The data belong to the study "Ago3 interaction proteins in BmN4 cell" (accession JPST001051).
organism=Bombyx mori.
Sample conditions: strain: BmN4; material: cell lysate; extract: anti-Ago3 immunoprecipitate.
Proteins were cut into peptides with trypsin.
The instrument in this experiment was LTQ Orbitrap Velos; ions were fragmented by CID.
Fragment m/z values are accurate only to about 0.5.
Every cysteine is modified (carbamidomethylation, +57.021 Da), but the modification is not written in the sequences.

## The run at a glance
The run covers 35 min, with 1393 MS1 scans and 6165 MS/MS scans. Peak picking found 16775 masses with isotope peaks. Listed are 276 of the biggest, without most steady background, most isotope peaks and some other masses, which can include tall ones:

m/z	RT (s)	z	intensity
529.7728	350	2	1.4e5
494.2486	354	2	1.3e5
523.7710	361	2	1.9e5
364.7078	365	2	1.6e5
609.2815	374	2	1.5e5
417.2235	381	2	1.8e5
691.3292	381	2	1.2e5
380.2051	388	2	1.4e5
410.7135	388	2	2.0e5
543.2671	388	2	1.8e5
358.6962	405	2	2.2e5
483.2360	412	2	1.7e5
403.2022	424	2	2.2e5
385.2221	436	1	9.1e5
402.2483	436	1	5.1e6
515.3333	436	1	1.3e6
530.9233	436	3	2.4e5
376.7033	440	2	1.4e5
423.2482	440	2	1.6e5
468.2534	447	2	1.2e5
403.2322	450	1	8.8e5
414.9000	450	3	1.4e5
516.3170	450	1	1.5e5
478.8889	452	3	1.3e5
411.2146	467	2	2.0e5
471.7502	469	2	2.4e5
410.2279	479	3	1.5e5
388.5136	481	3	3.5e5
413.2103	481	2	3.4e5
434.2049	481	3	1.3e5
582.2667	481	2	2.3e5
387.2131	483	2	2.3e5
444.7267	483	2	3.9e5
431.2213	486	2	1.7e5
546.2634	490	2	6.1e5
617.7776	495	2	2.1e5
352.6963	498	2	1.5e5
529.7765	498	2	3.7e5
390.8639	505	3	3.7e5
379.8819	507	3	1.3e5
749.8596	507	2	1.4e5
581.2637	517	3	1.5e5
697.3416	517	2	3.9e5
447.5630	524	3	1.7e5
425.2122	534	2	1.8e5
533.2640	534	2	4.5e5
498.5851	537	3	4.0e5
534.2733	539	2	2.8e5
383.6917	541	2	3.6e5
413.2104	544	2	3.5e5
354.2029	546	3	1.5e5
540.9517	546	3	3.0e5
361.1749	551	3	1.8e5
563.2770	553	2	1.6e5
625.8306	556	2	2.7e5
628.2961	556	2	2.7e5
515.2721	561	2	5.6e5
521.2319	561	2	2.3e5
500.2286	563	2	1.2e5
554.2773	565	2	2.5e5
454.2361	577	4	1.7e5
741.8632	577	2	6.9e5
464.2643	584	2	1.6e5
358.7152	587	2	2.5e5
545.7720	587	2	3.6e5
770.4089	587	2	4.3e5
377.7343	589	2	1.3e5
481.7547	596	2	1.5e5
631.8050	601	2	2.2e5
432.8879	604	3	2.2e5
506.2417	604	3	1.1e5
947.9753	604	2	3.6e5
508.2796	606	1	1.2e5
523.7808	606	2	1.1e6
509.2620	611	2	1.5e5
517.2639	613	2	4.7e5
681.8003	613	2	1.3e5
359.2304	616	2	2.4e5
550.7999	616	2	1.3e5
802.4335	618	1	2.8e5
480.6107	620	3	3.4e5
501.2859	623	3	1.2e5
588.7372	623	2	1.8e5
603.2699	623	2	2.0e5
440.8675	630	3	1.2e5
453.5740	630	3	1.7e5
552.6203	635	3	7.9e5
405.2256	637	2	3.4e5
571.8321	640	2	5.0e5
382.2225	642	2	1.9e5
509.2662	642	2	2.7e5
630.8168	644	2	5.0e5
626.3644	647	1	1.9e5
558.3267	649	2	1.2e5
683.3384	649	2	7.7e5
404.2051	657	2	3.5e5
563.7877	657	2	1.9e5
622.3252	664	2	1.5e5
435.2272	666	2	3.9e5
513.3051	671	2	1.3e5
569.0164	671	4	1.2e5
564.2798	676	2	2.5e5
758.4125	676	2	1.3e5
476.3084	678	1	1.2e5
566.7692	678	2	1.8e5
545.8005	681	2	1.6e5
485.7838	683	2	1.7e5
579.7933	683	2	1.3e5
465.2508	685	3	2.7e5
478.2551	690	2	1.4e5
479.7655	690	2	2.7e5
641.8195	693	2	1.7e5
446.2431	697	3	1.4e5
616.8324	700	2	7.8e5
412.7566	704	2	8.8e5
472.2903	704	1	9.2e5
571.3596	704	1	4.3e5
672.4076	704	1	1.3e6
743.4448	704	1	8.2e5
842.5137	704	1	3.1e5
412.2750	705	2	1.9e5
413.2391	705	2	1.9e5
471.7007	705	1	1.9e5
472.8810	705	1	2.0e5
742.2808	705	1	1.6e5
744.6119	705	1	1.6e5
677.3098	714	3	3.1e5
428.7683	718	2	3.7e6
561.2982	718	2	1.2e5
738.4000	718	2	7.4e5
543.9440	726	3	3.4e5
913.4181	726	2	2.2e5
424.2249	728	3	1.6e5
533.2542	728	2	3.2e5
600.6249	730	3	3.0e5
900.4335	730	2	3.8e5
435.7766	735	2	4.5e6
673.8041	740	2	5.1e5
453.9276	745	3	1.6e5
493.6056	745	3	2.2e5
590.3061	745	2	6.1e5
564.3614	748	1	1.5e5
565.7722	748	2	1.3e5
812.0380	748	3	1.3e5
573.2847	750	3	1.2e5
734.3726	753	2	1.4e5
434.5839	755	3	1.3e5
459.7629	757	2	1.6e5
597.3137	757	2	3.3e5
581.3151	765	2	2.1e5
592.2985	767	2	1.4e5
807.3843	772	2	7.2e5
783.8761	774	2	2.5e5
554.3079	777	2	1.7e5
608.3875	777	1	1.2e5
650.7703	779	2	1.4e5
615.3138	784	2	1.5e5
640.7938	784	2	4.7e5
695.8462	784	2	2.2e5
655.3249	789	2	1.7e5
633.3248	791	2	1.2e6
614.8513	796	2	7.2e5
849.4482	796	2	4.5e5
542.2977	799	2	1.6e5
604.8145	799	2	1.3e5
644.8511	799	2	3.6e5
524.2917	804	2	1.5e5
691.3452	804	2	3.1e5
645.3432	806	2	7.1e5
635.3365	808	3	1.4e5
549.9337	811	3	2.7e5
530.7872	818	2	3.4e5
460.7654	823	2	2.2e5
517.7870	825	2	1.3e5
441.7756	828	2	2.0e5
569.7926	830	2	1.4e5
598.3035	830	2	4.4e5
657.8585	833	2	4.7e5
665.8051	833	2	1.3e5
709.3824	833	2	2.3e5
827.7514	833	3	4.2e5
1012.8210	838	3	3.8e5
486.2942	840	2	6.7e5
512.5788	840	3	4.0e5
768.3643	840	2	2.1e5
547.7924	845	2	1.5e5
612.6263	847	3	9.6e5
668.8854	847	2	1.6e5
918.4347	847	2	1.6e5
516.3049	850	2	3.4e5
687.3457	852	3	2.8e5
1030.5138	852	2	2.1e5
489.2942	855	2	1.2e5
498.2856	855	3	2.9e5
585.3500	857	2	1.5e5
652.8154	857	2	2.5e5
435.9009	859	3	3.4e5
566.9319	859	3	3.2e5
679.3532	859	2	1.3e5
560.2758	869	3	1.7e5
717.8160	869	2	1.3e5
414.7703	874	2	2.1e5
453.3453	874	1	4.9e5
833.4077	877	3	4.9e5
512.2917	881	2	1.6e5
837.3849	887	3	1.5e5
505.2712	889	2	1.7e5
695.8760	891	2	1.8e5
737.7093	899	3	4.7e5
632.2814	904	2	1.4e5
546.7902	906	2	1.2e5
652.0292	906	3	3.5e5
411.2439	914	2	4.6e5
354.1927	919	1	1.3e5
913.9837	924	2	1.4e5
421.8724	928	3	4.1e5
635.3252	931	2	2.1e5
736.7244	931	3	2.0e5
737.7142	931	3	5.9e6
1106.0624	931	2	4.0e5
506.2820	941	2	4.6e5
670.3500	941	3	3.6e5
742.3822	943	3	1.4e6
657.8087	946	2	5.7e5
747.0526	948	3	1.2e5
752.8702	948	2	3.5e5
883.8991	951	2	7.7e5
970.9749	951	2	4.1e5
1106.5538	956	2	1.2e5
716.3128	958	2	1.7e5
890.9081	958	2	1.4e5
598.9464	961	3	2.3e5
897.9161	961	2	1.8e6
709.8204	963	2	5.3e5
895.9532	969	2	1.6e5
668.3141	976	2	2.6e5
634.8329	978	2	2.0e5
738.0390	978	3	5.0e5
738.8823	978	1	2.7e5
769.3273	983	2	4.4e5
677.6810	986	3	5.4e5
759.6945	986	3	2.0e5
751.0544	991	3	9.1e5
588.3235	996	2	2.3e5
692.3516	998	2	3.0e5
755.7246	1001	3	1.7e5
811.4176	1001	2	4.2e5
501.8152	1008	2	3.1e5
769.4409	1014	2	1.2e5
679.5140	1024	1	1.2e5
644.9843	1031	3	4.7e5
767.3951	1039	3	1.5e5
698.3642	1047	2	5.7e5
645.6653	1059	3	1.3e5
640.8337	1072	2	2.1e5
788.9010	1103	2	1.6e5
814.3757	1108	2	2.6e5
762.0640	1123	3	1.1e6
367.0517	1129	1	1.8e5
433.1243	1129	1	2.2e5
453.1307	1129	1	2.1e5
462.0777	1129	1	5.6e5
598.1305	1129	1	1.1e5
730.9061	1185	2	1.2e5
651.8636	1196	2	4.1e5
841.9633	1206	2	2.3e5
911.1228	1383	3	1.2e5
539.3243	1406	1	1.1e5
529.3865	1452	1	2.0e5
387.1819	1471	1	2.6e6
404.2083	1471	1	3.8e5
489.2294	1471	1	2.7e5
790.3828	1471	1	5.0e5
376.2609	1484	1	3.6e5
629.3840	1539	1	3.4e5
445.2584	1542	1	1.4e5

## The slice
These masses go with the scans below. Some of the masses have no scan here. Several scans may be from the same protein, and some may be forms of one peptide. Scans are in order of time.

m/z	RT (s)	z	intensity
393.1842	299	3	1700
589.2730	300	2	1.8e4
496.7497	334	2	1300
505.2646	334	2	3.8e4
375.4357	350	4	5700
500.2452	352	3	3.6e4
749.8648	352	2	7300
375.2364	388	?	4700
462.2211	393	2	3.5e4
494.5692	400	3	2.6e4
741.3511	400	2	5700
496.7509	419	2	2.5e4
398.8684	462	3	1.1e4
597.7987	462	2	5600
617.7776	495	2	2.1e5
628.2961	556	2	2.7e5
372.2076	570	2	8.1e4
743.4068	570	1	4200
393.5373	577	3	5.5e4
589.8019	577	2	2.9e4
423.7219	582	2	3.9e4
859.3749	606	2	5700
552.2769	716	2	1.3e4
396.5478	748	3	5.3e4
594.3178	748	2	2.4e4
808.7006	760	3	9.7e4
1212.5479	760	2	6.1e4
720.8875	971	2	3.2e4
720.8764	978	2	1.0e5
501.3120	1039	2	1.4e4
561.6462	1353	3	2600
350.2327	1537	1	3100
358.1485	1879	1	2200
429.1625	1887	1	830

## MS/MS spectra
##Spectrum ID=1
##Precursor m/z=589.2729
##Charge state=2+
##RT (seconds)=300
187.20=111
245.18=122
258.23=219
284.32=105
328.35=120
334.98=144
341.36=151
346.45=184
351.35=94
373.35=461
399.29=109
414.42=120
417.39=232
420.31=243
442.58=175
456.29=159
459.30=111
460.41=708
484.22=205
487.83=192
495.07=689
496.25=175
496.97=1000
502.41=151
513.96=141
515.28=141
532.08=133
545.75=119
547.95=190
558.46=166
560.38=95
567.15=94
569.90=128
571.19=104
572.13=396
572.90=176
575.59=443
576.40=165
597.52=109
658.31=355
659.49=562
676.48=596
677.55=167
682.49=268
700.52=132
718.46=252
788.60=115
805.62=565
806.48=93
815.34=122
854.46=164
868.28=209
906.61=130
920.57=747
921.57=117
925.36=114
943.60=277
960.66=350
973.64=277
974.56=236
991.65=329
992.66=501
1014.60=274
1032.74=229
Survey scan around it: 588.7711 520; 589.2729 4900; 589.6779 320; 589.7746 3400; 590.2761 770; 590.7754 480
Candidate: GEADETDNKAK (secure)
Peaks accounted for: 346.45 = y3, 460.41 = y4, 575.59 = y5, 676.48 = y6, 805.62 = y7, 920.57 = y8, 991.65 = y9, 187.20 = b2, 258.23 = b3, 373.35 = b4, 502.41 = b5, 718.46 = b7, 960.66 = b9, 558.46 = y5-NH3, 659.49 = y6-NH3, 788.60 = y7-NH3, 973.64 = y9-H2O, 943.60 = b9-NH3, 1014.60 = b10-NH3, 576.40 = y5 isotope, 677.55 = y6 isotope, 806.48 = y7 isotope, 921.57 = y8 isotope

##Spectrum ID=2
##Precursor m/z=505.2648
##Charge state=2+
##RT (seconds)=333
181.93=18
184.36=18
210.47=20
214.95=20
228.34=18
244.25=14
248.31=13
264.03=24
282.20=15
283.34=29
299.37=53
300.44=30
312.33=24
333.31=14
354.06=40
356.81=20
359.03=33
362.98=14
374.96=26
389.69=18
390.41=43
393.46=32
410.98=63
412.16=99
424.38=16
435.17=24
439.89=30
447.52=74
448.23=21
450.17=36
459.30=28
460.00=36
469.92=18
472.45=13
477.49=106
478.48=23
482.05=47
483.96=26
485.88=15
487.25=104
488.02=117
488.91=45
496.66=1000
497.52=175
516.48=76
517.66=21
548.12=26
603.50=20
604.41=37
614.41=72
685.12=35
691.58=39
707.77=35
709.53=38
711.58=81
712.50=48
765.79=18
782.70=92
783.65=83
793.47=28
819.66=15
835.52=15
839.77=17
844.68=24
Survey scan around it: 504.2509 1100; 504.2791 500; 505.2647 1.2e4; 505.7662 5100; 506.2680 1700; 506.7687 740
Candidate: QVAPHSSAGR (secure)
Peaks accounted for: 390.41 = y4, 477.49 = y5, 614.41 = y6, 711.58 = y7, 782.70 = y8, 299.37 = b3, 516.48 = b5-NH3, 496.66 = precursor-H2O²⁺, 478.48 = y5 isotope, 517.66 = b5-NH3 isotope, 712.50 = y7 isotope

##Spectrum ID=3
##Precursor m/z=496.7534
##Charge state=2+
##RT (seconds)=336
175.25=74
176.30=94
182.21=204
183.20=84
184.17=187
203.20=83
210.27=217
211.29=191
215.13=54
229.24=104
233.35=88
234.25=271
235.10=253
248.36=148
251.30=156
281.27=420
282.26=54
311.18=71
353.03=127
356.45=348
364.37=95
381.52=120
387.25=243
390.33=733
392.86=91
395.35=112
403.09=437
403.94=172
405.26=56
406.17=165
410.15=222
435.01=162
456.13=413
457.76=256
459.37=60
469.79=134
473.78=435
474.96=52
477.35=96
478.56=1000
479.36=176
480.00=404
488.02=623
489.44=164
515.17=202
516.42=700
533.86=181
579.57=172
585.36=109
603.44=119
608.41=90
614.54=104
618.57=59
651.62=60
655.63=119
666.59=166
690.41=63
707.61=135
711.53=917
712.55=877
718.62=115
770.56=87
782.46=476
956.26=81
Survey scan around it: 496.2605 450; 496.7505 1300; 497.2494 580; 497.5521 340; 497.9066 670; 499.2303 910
Relative to scan 2, the neutral mass is about 17.02 Da lighter. The peaks in common include that scan's y4, y5, y6, y7 and y8. Moved by the same mass: that scan's b3 to 282.26.
Candidate: (-17.03)-QVAPHSSAGR (probable)
Peaks accounted for: 175.25 = y1, 390.33 = y4, 477.35 = y5, 614.54 = y6, 711.53 = y7, 356.45 = y7²⁺, 782.46 = y8, 211.29 = b2, 282.26 = b3, 516.42 = b5, 603.44 = b6, 690.41 = b7, 381.52 = b8²⁺, 215.13 = y2-NH3, 459.37 = y5-H2O, 585.36 = b6-H2O, 488.02 = precursor-H2O²⁺

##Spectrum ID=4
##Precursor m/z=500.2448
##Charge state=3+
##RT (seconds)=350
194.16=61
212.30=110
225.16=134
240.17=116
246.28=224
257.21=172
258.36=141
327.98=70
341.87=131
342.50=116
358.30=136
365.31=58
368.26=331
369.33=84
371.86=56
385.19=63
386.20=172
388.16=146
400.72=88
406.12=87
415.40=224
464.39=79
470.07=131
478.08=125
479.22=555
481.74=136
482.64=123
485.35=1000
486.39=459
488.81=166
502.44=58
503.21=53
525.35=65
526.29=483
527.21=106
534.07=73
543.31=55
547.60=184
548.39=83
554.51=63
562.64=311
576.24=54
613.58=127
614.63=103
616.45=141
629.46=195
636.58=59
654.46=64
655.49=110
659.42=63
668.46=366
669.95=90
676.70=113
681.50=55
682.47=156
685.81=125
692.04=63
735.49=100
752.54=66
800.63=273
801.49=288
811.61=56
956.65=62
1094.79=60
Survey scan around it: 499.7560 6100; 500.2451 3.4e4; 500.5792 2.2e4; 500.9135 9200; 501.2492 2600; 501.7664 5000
Candidate: QNYHRPSNSGPNK (secure)
Peaks accounted for: 358.30 = y3, 415.40 = y4, 502.44 = y5, 616.45 = y6, 800.63 = y8, 400.72 = y8²⁺, 956.65 = y9, 479.22 = y9²⁺, 547.60 = y10²⁺, 685.81 = y12²⁺, 406.12 = b3, 543.31 = b4, 485.35 = y5-NH3, 470.07 = y9-H2O²⁺, 225.16 = b2-H2O, 525.35 = b4-H2O, 526.29 = b4-NH3, 681.50 = b5-H2O, 682.47 = b5-NH3, 534.07 = b9-H2O²⁺, 562.64 = b10-H2O²⁺, 527.21 = b4-NH3 isotope

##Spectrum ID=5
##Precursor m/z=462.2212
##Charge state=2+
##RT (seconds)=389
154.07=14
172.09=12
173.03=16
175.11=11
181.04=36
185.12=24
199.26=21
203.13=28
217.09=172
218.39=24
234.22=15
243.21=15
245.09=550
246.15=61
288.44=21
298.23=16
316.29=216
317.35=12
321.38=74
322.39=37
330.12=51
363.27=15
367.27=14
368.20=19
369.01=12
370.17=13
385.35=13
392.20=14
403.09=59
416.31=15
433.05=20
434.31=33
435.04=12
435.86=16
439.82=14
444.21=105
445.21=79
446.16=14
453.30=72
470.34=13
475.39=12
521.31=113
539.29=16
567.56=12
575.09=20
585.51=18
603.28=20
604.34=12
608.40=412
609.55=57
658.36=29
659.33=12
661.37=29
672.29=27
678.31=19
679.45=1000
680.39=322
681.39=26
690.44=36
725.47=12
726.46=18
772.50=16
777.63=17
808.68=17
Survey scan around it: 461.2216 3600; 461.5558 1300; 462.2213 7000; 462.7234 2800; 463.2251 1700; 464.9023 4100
Candidate: DEASSISSK (secure)
Peaks accounted for: 321.38 = y3, 434.31 = y4, 521.31 = y5, 608.40 = y6, 679.45 = y7, 245.09 = b2, 316.29 = b3, 403.09 = b4, 603.28 = b6, 690.44 = b7, 661.37 = y7-H2O, 672.29 = b7-H2O, 217.09 = a2 or y2-NH3, 453.30 = precursor-H2O²⁺, 609.55 = y6 isotope, 680.39 = y7 isotope

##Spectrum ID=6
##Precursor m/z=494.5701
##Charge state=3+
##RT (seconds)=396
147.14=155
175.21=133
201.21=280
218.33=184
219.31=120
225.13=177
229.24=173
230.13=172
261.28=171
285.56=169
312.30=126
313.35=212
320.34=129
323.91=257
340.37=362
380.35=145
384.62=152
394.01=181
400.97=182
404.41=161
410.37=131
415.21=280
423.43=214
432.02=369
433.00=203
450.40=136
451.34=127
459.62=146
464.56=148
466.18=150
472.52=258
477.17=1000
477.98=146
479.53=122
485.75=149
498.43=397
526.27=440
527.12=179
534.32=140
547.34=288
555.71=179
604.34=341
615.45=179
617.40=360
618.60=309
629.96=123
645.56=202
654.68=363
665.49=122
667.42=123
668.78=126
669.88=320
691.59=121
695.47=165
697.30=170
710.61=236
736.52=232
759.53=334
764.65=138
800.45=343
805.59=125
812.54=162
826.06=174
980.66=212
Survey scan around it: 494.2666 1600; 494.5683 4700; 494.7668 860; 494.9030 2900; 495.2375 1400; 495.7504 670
Against scan 4, the neutral mass is about 17.02 Da lighter. The peaks in common include that scan's y4, y8, y8²⁺ and y10²⁺. Shifted by that mass: scan 4's b4 to 526.27.
Candidate: (-17.03)-QNYHRPSNSGPNK (probable)
Peaks accounted for: 147.14 = y1, 261.28 = y2, 415.21 = y4, 800.45 = y8, 400.97 = y8²⁺, 547.34 = y10²⁺, 526.27 = b4, 980.66 = b8, 534.32 = b9²⁺, 340.37 = y3-H2O, 527.12 = b4 isotope

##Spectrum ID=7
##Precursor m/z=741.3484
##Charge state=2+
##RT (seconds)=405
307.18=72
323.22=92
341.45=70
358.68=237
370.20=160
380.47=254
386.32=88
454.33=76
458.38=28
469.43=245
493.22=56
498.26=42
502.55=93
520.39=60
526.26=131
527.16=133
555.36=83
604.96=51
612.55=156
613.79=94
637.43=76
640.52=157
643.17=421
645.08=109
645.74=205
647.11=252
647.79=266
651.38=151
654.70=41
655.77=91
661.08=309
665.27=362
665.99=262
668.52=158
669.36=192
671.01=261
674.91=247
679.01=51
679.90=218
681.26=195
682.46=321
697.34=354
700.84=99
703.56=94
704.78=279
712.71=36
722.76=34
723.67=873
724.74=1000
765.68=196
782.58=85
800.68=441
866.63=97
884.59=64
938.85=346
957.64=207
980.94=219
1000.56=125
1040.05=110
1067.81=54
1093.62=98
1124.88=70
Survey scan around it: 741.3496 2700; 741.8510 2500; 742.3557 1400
Against scan 4, the neutral mass is about 17.03 Da lighter. The peaks in common include scan 4's y5 and y8. Moved by the same mass: that scan's b4 to 526.26.
Candidate: (-17.03)-QNYHRPSNSGPNK (secure)
Peaks accounted for: 502.55 = y5, 703.56 = y7, 800.68 = y8, 1093.62 = y10, 526.26 = b4, 682.46 = b5, 866.63 = b7, 1067.81 = b9, 1124.88 = b10, 341.45 = y3-NH3, 782.58 = y8-H2O, 498.26 = a4, 654.70 = a5

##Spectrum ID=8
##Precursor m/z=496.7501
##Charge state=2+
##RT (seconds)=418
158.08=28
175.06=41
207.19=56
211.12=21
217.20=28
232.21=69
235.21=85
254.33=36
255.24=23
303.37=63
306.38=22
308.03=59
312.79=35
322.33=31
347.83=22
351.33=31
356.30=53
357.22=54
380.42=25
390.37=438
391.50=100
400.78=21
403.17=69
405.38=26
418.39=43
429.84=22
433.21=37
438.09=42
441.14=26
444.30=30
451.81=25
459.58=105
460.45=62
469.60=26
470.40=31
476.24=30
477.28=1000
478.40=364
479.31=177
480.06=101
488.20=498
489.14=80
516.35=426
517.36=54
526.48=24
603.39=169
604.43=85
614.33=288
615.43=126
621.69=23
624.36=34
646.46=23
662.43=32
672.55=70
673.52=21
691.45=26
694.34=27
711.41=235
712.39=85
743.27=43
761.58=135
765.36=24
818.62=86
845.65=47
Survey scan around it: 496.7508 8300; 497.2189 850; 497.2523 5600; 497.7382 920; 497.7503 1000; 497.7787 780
Same precursor as scan 3. Shared peaks include scan 3's b2, b5, b6, y1, y4, y5, y6 and y7.
Candidate: (-17.03)-QVAPHSSAGR (secure)
Peaks accounted for: 175.06 = y1, 232.21 = y2, 303.37 = y3, 390.37 = y4, 477.28 = y5, 614.33 = y6, 711.41 = y7, 211.12 = b2, 516.35 = b5, 603.39 = b6, 761.58 = b8, 818.62 = b9, 672.55 = b7-H2O, 254.33 = a3, 351.33 = a4, 488.20 = precursor-H2O²⁺, 391.50 = y4 isotope, 478.40 = y5 isotope, 517.36 = b5 isotope, 604.43 = b6 isotope, 615.43 = y6 isotope, 712.39 = y7 isotope

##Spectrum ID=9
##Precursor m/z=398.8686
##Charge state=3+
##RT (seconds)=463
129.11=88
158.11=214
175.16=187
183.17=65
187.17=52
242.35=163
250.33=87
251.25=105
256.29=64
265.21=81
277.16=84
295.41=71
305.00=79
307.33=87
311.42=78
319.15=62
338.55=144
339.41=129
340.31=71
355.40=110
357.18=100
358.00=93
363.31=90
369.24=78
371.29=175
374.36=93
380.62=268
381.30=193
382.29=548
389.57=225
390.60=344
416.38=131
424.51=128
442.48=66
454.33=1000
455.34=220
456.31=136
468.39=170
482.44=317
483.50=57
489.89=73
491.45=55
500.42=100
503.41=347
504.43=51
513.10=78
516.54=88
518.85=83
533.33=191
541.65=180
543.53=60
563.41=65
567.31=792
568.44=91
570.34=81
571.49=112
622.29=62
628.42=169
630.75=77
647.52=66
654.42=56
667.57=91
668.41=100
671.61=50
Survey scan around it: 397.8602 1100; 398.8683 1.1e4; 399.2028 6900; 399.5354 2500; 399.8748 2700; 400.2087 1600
Candidate: IKEEQLM(+15.99)CK (secure)
Peaks accounted for: 307.33 = y2, 454.33 = y3, 567.31 = y4, 541.65 = y8²⁺, 500.42 = b4, 628.42 = b5, 371.29 = b3 or b6²⁺, 455.34 = y3 isotope, 568.44 = y4 isotope

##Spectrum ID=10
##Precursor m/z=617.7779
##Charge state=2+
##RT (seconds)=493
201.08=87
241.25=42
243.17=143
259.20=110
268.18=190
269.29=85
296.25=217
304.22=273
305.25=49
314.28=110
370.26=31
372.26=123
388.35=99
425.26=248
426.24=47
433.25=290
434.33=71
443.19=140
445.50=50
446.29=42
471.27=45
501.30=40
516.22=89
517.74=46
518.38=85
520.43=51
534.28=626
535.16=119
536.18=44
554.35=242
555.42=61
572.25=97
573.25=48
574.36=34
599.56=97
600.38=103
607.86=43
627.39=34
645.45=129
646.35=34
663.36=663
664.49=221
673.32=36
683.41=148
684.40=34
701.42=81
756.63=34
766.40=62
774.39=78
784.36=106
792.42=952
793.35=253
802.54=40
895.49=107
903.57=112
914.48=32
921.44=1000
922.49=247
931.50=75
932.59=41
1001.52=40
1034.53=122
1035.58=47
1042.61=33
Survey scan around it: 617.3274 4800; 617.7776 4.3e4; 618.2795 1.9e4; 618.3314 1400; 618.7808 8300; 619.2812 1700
Candidate: EAIEEETEER (secure)
Peaks accounted for: 304.22 = y2, 433.25 = y3, 534.28 = y4, 663.36 = y5, 792.42 = y6, 921.44 = y7, 1034.53 = y8, 201.08 = b2, 314.28 = b3, 443.19 = b4, 572.25 = b5, 701.42 = b6, 802.54 = b7, 931.50 = b8, 516.22 = y4-H2O, 296.25 = b3-H2O, 425.26 = b4-H2O, 554.35 = b5-H2O, 683.41 = b6-H2O, 784.36 = b7-H2O, 1042.61 = b9-H2O, 673.32 = a6, 434.33 = y3 isotope, 535.16 = y4 isotope, 555.42 = b5-H2O isotope, 573.25 = b5 isotope, 664.49 = y5 isotope, 684.40 = b6-H2O isotope, 793.35 = y6 isotope, 922.49 = y7 isotope, 932.59 = b8 isotope, 1035.58 = y8 isotope

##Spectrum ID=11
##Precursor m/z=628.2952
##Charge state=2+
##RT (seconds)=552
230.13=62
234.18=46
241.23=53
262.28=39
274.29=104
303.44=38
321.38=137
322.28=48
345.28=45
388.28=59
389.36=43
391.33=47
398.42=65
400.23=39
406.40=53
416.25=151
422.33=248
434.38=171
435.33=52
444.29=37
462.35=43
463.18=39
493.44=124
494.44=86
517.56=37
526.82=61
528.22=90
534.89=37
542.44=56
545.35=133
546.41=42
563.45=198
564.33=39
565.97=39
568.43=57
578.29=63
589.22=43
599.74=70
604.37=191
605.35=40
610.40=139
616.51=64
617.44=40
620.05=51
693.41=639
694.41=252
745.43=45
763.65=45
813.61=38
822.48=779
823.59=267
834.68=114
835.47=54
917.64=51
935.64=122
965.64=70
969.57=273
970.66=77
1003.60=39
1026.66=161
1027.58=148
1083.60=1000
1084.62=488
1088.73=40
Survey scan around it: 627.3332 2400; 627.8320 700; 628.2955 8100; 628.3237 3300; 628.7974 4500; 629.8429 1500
Candidate: TAGGFEAEATSSK (secure)
Peaks accounted for: 234.18 = y2, 321.38 = y3, 422.33 = y4, 493.44 = y5, 693.41 = y7, 822.48 = y8, 969.57 = y9, 1026.66 = y10, 1083.60 = y11, 542.44 = y11²⁺, 434.38 = b5, 563.45 = b6, 763.65 = b8, 834.68 = b9, 935.64 = b10, 604.37 = y6-H2O, 416.25 = b5-H2O, 545.35 = b6-H2O, 616.51 = b7-H2O, 745.43 = b8-H2O, 917.64 = b10-H2O, 406.40 = a5, 435.33 = b5 isotope, 546.41 = b6-H2O isotope, 564.33 = b6 isotope, 694.41 = y7 isotope, 823.59 = y8 isotope, 970.66 = y9 isotope, 1084.62 = y11 isotope

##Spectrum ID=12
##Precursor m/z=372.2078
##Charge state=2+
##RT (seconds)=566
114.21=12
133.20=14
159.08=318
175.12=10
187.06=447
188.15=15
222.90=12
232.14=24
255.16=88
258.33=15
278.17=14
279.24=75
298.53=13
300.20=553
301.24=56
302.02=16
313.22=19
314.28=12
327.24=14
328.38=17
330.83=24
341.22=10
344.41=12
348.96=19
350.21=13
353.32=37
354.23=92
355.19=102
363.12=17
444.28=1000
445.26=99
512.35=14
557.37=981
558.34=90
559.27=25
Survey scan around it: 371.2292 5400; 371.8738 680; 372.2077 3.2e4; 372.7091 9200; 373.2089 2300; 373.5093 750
Candidate: SVLPDGR (probable)
Peaks accounted for: 232.14 = y2, 444.28 = y4, 557.37 = y5, 279.24 = y5²⁺, 187.06 = b2, 300.20 = b3, 159.08 = a2, 445.26 = y4 isotope, 558.34 = y5 isotope

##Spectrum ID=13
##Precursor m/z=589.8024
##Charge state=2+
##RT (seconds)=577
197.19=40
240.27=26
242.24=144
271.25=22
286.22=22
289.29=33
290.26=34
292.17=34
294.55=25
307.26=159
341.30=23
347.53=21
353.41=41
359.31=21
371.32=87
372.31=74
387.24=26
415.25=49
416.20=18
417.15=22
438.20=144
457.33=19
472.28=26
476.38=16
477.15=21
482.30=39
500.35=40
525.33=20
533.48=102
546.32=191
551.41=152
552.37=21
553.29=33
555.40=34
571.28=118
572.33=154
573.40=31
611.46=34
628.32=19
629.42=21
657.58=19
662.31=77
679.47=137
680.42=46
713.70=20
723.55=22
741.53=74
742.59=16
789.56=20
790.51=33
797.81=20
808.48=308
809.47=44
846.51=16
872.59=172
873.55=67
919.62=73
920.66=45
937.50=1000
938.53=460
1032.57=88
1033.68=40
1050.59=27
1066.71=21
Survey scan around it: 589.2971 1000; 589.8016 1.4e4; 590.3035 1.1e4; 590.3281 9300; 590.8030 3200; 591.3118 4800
Against scan 9, the neutral mass is about 15.99 Da lighter. Shared peaks include that scan's b4 and y2. Shifted by that mass, divided by the ion's charge: scan 9's y3 to 438.20, y4 to 551.41, y8²⁺ to 533.48.
Candidate: IKEEQLMCK (secure)
Peaks accounted for: 307.26 = y2, 438.20 = y3, 551.41 = y4, 679.47 = y5, 808.48 = y6, 937.50 = y7, 533.48 = y8²⁺, 242.24 = b2, 371.32 = b3, 500.35 = b4, 741.53 = b6, 872.59 = b7, 1032.57 = b8, 289.29 = y2-H2O, 290.26 = y2-NH3, 662.31 = y5-NH3, 790.51 = y6-H2O, 353.41 = b3-H2O, 482.30 = b4-H2O, 611.46 = b5-NH3, 723.55 = b6-H2O, 552.37 = y4 isotope, 680.42 = y5 isotope, 742.59 = b6 isotope, 809.47 = y6 isotope, 873.55 = b7 isotope, 938.53 = y7 isotope, 1033.68 = b8 isotope

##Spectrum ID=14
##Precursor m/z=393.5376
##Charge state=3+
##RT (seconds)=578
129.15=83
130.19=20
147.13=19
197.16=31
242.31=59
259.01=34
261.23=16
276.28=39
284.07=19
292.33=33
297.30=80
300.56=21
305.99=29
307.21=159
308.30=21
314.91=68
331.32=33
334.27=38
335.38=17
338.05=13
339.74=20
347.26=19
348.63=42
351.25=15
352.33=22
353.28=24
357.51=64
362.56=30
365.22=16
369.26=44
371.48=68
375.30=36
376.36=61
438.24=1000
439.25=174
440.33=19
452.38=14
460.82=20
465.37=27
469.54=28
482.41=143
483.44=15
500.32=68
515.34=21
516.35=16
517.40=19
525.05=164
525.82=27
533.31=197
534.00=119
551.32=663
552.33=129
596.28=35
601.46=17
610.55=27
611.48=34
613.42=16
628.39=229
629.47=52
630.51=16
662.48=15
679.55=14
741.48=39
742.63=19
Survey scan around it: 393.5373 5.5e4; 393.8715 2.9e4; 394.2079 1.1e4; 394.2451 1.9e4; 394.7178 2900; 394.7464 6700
Same neutral mass as scan 13, at another charge and at about the same time. Recurring here: scan 13's b2, b4, b6, y2, y3, y4 and y8²⁺.
Candidate: IKEEQLMCK (secure)
Peaks accounted for: 307.21 = y2, 438.24 = y3, 551.32 = y4, 276.28 = y4²⁺, 533.31 = y8²⁺, 242.31 = b2, 500.32 = b4, 628.39 = b5, 314.91 = b5²⁺, 741.48 = b6, 129.15 = y1-H2O, 353.28 = b3-H2O, 482.41 = b4-H2O, 439.25 = y3 isotope, 483.44 = b4-H2O isotope, 552.33 = y4 isotope, 629.47 = b5 isotope, 742.63 = b6 isotope

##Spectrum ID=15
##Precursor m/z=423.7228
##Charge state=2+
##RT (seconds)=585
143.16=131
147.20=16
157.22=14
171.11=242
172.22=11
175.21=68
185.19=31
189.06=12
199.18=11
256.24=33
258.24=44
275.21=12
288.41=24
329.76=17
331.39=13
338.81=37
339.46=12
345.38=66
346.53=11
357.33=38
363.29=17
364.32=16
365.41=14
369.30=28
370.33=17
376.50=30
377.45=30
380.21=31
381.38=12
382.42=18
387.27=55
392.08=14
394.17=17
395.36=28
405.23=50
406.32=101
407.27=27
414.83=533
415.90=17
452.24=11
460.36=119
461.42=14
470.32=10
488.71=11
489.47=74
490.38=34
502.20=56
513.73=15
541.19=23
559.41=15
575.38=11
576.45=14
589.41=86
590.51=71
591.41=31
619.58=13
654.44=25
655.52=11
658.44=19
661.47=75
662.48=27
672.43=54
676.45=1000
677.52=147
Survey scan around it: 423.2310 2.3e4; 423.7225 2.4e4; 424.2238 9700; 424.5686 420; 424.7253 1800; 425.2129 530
Candidate: GLSEDGIR (secure)
Peaks accounted for: 175.21 = y1, 288.41 = y2, 345.38 = y3, 460.36 = y4, 589.41 = y5, 676.45 = y6, 338.81 = y6²⁺, 395.36 = y7²⁺, 171.11 = b2, 258.24 = b3, 387.27 = b4, 672.43 = b7, 369.30 = b4-H2O, 654.44 = b7-H2O, 143.16 = a2, 414.83 = precursor-H2O²⁺, 461.42 = y4 isotope, 655.52 = b7-H2O isotope, 677.52 = y6 isotope

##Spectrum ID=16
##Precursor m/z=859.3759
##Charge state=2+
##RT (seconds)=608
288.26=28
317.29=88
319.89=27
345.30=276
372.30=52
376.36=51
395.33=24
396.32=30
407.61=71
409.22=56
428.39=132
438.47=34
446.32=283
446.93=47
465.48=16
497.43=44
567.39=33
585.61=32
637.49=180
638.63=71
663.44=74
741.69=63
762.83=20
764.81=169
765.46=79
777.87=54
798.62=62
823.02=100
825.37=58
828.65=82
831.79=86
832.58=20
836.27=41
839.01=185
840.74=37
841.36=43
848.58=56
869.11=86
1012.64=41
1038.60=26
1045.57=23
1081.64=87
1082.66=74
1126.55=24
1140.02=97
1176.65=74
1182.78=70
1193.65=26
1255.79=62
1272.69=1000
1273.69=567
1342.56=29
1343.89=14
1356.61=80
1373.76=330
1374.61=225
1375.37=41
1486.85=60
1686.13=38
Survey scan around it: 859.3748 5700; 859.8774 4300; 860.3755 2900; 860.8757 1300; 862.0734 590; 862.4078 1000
Candidate: CAITPYCSQTCQTK (secure)
Peaks accounted for: 376.36 = y3, 637.49 = y5, 765.46 = y6, 1012.64 = y8, 1272.69 = y10, 1373.76 = y11, 1486.85 = y12, 345.30 = b3, 446.32 = b4, 1081.64 = b9, 1182.78 = b10, 1342.56 = b11, 1255.79 = y10-NH3, 1356.61 = y11-NH3, 428.39 = b4-H2O, 848.58 = b7-H2O, 317.29 = a3, 638.63 = y5 isotope, 1082.66 = b9 isotope, 1273.69 = y10 isotope, 1374.61 = y11 isotope

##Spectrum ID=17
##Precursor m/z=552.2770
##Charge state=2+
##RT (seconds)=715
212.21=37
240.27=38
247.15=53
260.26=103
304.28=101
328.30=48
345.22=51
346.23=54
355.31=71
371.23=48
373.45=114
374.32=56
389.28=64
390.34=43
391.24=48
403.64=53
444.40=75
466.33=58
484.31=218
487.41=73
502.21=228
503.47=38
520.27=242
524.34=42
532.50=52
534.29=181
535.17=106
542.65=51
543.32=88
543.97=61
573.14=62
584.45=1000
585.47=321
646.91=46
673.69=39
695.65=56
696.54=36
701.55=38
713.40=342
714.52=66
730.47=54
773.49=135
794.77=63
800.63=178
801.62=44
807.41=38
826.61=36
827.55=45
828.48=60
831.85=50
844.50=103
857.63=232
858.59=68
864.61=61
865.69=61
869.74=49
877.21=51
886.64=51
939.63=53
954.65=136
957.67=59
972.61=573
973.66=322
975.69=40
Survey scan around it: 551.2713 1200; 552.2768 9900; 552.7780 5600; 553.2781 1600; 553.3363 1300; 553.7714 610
Candidate: MN(+0.98)GSEPLNLK (secure)
Peaks accounted for: 260.26 = y2, 487.41 = y4, 584.45 = y5, 713.40 = y6, 800.63 = y7, 857.63 = y8, 972.61 = y9, 247.15 = b2, 304.28 = b3, 391.24 = b4, 520.27 = b5, 730.47 = b7, 844.50 = b8, 957.67 = b9, 954.65 = y9-H2O, 502.21 = b5-H2O, 543.32 = precursor-H2O²⁺, 585.47 = y5 isotope, 714.52 = y6 isotope, 801.62 = y7 isotope, 858.59 = y8 isotope, 973.66 = y9 isotope

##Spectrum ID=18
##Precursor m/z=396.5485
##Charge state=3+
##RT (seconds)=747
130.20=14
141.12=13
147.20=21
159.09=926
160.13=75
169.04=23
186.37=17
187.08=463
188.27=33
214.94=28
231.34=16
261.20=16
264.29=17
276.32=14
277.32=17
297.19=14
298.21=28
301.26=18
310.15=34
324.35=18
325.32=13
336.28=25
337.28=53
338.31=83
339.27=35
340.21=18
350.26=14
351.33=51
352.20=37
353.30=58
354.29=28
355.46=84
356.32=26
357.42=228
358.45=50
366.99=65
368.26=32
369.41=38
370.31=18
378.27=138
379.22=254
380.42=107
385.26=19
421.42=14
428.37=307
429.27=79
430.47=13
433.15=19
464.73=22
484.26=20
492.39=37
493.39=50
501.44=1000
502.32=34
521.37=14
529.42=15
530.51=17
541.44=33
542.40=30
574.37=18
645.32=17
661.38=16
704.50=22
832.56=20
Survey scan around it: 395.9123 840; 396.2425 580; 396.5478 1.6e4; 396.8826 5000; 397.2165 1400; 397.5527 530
Candidate: SVCHYLAPLK (secure)
Peaks accounted for: 147.20 = y1, 357.42 = y3, 428.37 = y4, 541.44 = y5, 704.50 = y6, 501.44 = y8²⁺, 187.08 = b2, 464.73 = b8²⁺, 159.09 = a2, 358.45 = y3 isotope, 429.27 = y4 isotope

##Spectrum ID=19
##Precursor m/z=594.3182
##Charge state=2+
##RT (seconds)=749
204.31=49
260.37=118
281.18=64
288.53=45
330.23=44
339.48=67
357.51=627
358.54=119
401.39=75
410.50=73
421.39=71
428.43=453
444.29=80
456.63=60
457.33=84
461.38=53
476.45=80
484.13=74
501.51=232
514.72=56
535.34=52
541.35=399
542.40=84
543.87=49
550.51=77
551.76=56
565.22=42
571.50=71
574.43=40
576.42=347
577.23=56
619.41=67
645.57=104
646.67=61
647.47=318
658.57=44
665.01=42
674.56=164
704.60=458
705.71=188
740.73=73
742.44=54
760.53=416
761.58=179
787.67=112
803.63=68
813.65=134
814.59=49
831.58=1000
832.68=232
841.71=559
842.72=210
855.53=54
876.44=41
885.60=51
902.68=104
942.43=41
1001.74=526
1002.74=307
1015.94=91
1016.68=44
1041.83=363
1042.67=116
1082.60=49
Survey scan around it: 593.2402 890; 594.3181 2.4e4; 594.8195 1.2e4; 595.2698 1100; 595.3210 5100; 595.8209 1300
The same neutral mass as scan 18, at another charge and at about the same time. Shared peaks include scan 18's y3, y4, y6 and y8²⁺.
Candidate: SVCHYLAPLK (secure)
Peaks accounted for: 260.37 = y2, 357.51 = y3, 428.43 = y4, 704.60 = y6, 841.71 = y7, 421.39 = y7²⁺, 1001.74 = y8, 501.51 = y8²⁺, 647.47 = b5, 760.53 = b6, 831.58 = b7, 1041.83 = b9, 339.48 = y3-H2O, 410.50 = y4-H2O, 742.44 = b6-H2O, 813.65 = b7-H2O, 619.41 = a5, 803.63 = a7, 358.54 = y3 isotope, 705.71 = y6 isotope, 761.58 = b6 isotope, 814.59 = b7-H2O isotope, 832.68 = b7 isotope, 842.72 = y7 isotope, 1002.74 = y8 isotope, 1042.67 = b9 isotope

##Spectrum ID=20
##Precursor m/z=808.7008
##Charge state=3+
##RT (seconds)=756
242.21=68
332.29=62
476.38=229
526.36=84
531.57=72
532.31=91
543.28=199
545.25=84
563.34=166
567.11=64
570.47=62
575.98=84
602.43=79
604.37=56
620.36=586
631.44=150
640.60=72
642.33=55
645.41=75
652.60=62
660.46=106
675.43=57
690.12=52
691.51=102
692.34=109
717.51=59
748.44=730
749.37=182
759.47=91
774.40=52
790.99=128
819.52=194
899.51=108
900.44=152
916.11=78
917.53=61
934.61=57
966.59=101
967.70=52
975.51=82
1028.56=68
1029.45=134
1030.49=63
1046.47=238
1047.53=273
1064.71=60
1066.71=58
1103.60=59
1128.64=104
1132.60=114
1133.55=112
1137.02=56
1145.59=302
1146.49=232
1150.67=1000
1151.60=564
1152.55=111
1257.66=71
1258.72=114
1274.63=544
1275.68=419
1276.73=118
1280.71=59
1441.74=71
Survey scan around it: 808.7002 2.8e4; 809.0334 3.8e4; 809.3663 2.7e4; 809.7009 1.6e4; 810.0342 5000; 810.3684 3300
Candidate: NNANETDSAEVEPSFAGAGSESLK (secure)
Peaks accounted for: 476.38 = y4, 563.34 = y5, 620.36 = y6, 691.51 = y7, 748.44 = y8, 819.52 = y9, 966.59 = y10, 1150.67 = y12, 575.98 = y12²⁺, 640.60 = y13²⁺, 690.12 = y14²⁺, 543.28 = b5, 759.47 = b7, 917.53 = b9, 1046.47 = b10, 1145.59 = b11, 1274.63 = b12, 242.21 = y2-H2O, 602.43 = y6-H2O, 1132.60 = y12-H2O, 631.44 = y13-H2O²⁺, 899.51 = b9-H2O, 900.44 = b9-NH3, 1028.56 = b10-H2O, 1029.45 = b10-NH3, 1257.66 = b12-NH3, 1441.74 = b14-NH3, 749.37 = y8 isotope, 967.70 = y10 isotope, 1146.49 = b11 isotope, 1151.60 = y12 isotope, 1275.68 = b12 isotope

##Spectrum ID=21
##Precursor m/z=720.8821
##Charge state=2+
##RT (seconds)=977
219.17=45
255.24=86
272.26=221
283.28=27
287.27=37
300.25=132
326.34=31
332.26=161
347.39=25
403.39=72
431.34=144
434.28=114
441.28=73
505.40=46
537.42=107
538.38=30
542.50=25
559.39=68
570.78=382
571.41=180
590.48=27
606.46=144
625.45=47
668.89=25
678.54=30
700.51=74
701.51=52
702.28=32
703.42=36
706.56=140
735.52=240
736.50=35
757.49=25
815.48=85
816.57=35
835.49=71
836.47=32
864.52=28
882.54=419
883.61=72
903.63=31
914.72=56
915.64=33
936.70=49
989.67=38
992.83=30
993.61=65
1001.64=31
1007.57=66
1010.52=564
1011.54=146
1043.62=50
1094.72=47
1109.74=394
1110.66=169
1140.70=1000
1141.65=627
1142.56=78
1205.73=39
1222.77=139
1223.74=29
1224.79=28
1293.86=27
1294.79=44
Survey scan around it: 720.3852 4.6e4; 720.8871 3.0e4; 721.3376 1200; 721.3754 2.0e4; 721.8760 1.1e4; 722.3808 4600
Candidate: FAIVQFETASEAK (probable)
Peaks accounted for: 347.39 = y3, 434.28 = y4, 505.40 = y5, 606.46 = y6, 735.52 = y7, 882.54 = y8, 1010.52 = y9, 1109.74 = y10, 1222.77 = y11, 1293.86 = y12, 219.17 = b2, 332.26 = b3, 431.34 = b4, 559.39 = b5, 706.56 = b6, 835.49 = b7, 936.70 = b8, 1007.57 = b9, 1094.72 = b10, 1223.74 = b11, 1294.79 = b12, 864.52 = y8-H2O, 993.61 = y9-NH3, 542.50 = b5-NH3, 989.67 = b9-H2O, 403.39 = a4, 678.54 = a6, 736.50 = y7 isotope, 836.47 = b7 isotope, 883.61 = y8 isotope, 1011.54 = y9 isotope, 1110.66 = y10 isotope, 1224.79 = b11 isotope

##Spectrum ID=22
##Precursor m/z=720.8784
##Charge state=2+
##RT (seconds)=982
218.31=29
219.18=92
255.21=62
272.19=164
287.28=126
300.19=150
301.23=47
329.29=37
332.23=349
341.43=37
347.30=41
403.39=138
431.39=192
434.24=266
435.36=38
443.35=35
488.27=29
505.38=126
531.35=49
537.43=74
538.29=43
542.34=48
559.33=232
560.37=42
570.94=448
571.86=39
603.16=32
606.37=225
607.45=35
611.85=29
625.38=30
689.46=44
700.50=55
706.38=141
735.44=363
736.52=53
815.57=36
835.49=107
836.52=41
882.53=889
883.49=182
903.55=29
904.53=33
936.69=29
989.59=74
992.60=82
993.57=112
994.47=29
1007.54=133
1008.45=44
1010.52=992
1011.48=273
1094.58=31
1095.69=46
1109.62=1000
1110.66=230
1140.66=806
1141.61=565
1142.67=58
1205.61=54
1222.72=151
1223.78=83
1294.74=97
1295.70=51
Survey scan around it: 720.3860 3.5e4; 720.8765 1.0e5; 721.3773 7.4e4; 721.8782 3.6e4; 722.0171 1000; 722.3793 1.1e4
The same precursor as scan 21 and at about the same time. Shared peaks include scan 21's y4, y5, y6, y7, y8, y9, y10 and y11.
Candidate: FAIVQFETASEAK (secure)
Peaks accounted for: 218.31 = y2, 347.30 = y3, 434.24 = y4, 505.38 = y5, 606.37 = y6, 735.44 = y7, 882.53 = y8, 1010.52 = y9, 1109.62 = y10, 1222.72 = y11, 611.85 = y11²⁺, 219.18 = b2, 332.23 = b3, 431.39 = b4, 559.33 = b5, 706.38 = b6, 835.49 = b7, 1007.54 = b9, 1094.58 = b10, 1294.74 = b12, 329.29 = y3-H2O, 488.27 = y5-NH3, 992.60 = y9-H2O, 993.57 = y9-NH3, 542.34 = b5-NH3, 689.46 = b6-NH3, 989.59 = b9-H2O, 403.39 = a4, 531.35 = a5, 435.36 = y4 isotope, 560.37 = b5 isotope, 607.45 = y6 isotope, 736.52 = y7 isotope, 836.52 = b7 isotope, 883.49 = y8 isotope, 994.47 = y9-NH3 isotope, 1008.45 = b9 isotope, 1011.48 = y9 isotope, 1110.66 = y10 isotope, 1223.78 = y11 isotope, 1295.70 = b12 isotope

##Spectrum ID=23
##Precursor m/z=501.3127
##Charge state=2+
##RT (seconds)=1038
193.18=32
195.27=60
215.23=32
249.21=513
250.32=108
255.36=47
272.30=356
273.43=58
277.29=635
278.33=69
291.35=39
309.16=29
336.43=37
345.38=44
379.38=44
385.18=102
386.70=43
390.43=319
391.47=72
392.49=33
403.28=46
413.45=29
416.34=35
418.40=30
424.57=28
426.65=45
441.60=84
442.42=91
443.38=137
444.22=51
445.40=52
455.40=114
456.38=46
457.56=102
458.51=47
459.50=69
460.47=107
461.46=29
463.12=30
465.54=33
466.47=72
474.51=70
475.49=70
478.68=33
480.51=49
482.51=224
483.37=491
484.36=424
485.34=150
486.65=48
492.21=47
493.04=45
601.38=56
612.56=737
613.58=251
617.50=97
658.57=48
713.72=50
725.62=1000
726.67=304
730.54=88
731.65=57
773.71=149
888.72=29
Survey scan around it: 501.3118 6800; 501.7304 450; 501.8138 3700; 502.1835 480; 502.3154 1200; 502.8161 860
Candidate: LYIINIPR (secure)
Peaks accounted for: 272.30 = y2, 385.18 = y3, 612.56 = y5, 725.62 = y6, 888.72 = y7, 277.29 = b2, 390.43 = b3, 617.50 = b5, 730.54 = b6, 255.36 = y2-NH3, 249.21 = a2, 475.49 = a4, 391.47 = b3 isotope, 613.58 = y5 isotope, 726.67 = y6 isotope

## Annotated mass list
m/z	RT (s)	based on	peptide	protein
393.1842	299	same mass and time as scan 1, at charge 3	GEADETDNKAK	Tudor domain-containing protein 1 (A0A8R2HQV4)
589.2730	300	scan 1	GEADETDNKAK	Tudor domain-containing protein 1 (A0A8R2HQV4)
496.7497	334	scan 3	(-17.03)-QVAPHSSAGR	Tudor domain-containing protein 1 (A0A8R2HQV4)
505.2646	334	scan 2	QVAPHSSAGR	Tudor domain-containing protein 1 (A0A8R2HQV4)
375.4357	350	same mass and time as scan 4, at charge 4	QNYHRPSNSGPNK	Tudor domain-containing protein 1 (A0A8R2HQV4)
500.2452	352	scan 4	QNYHRPSNSGPNK	Tudor domain-containing protein 1 (A0A8R2HQV4)
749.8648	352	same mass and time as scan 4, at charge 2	QNYHRPSNSGPNK	Tudor domain-containing protein 1 (A0A8R2HQV4)
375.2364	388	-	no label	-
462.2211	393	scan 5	DEASSISSK	Tudor domain-containing protein 1 (A0A8R2HQV4)
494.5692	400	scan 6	(-17.03)-QNYHRPSNSGPNK	Tudor domain-containing protein 1 (A0A8R2HQV4)
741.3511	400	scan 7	(-17.03)-QNYHRPSNSGPNK	Tudor domain-containing protein 1 (A0A8R2HQV4)
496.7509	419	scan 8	(-17.03)-QVAPHSSAGR	Tudor domain-containing protein 1 (A0A8R2HQV4)
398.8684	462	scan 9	IKEEQLM(+15.99)CK	Tudor domain-containing protein 1 (A0A8R2HQV4)
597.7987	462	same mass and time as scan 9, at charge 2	IKEEQLM(+15.99)CK	Tudor domain-containing protein 1 (A0A8R2HQV4)
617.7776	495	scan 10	EAIEEETEER	Tudor domain-containing protein 1 (A0A8R2HQV4)
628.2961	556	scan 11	TAGGFEAEATSSK	Tudor domain-containing protein 1 (A0A8R2HQV4)
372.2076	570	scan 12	SVLPDGR	Tudor domain-containing protein 1 (A0A8R2HQV4)
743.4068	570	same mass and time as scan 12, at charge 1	SVLPDGR	Tudor domain-containing protein 1 (A0A8R2HQV4)
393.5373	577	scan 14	IKEEQLMCK	Tudor domain-containing protein 1 (A0A8R2HQV4)
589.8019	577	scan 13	IKEEQLMCK	Tudor domain-containing protein 1 (A0A8R2HQV4)
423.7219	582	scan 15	GLSEDGIR	Tudor domain-containing protein 1 (A0A8R2HQV4)
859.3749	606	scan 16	CAITPYCSQTCQTK	Tudor domain-containing protein 1 (A0A8R2HQV4)
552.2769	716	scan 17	MN(+0.98)GSEPLNLK	Tudor domain-containing protein 1 (A0A8R2HQV4)
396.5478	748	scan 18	SVCHYLAPLK	Tudor domain-containing protein 1 (A0A8R2HQV4)
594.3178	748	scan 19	SVCHYLAPLK	Tudor domain-containing protein 1 (A0A8R2HQV4)
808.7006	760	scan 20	NNANETDSAEVEPSFAGAGSESLK	Tudor domain-containing protein 1 (A0A8R2HQV4)
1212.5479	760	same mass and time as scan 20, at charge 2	NNANETDSAEVEPSFAGAGSESLK	Tudor domain-containing protein 1 (A0A8R2HQV4)
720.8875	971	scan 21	FAIVQFETASEAK	Tudor domain-containing protein 1 (A0A8R2HQV4)
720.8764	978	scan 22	FAIVQFETASEAK	Tudor domain-containing protein 1 (A0A8R2HQV4)
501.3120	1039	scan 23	LYIINIPR	Tudor domain-containing protein 1 (A0A8R2HQV4)
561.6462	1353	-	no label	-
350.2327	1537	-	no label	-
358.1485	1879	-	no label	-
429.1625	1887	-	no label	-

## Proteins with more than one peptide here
- Scans 1, 2, 3, 4, 5, 6, 7, 8, 9, 10, 11, 12, 13, 14, 15, 16, 17, 18, 19, 20, 21, 22 and 23: 15 peptides of Tudor domain-containing protein 1 (A0A8R2HQV4). These scans cover residues 51-66, 88-100, 106-115, 146-154, 199-207, 219-235, 240-263, 289-302, 310-332, 353-363, 370-382 and 399-408 of its 1069 residues.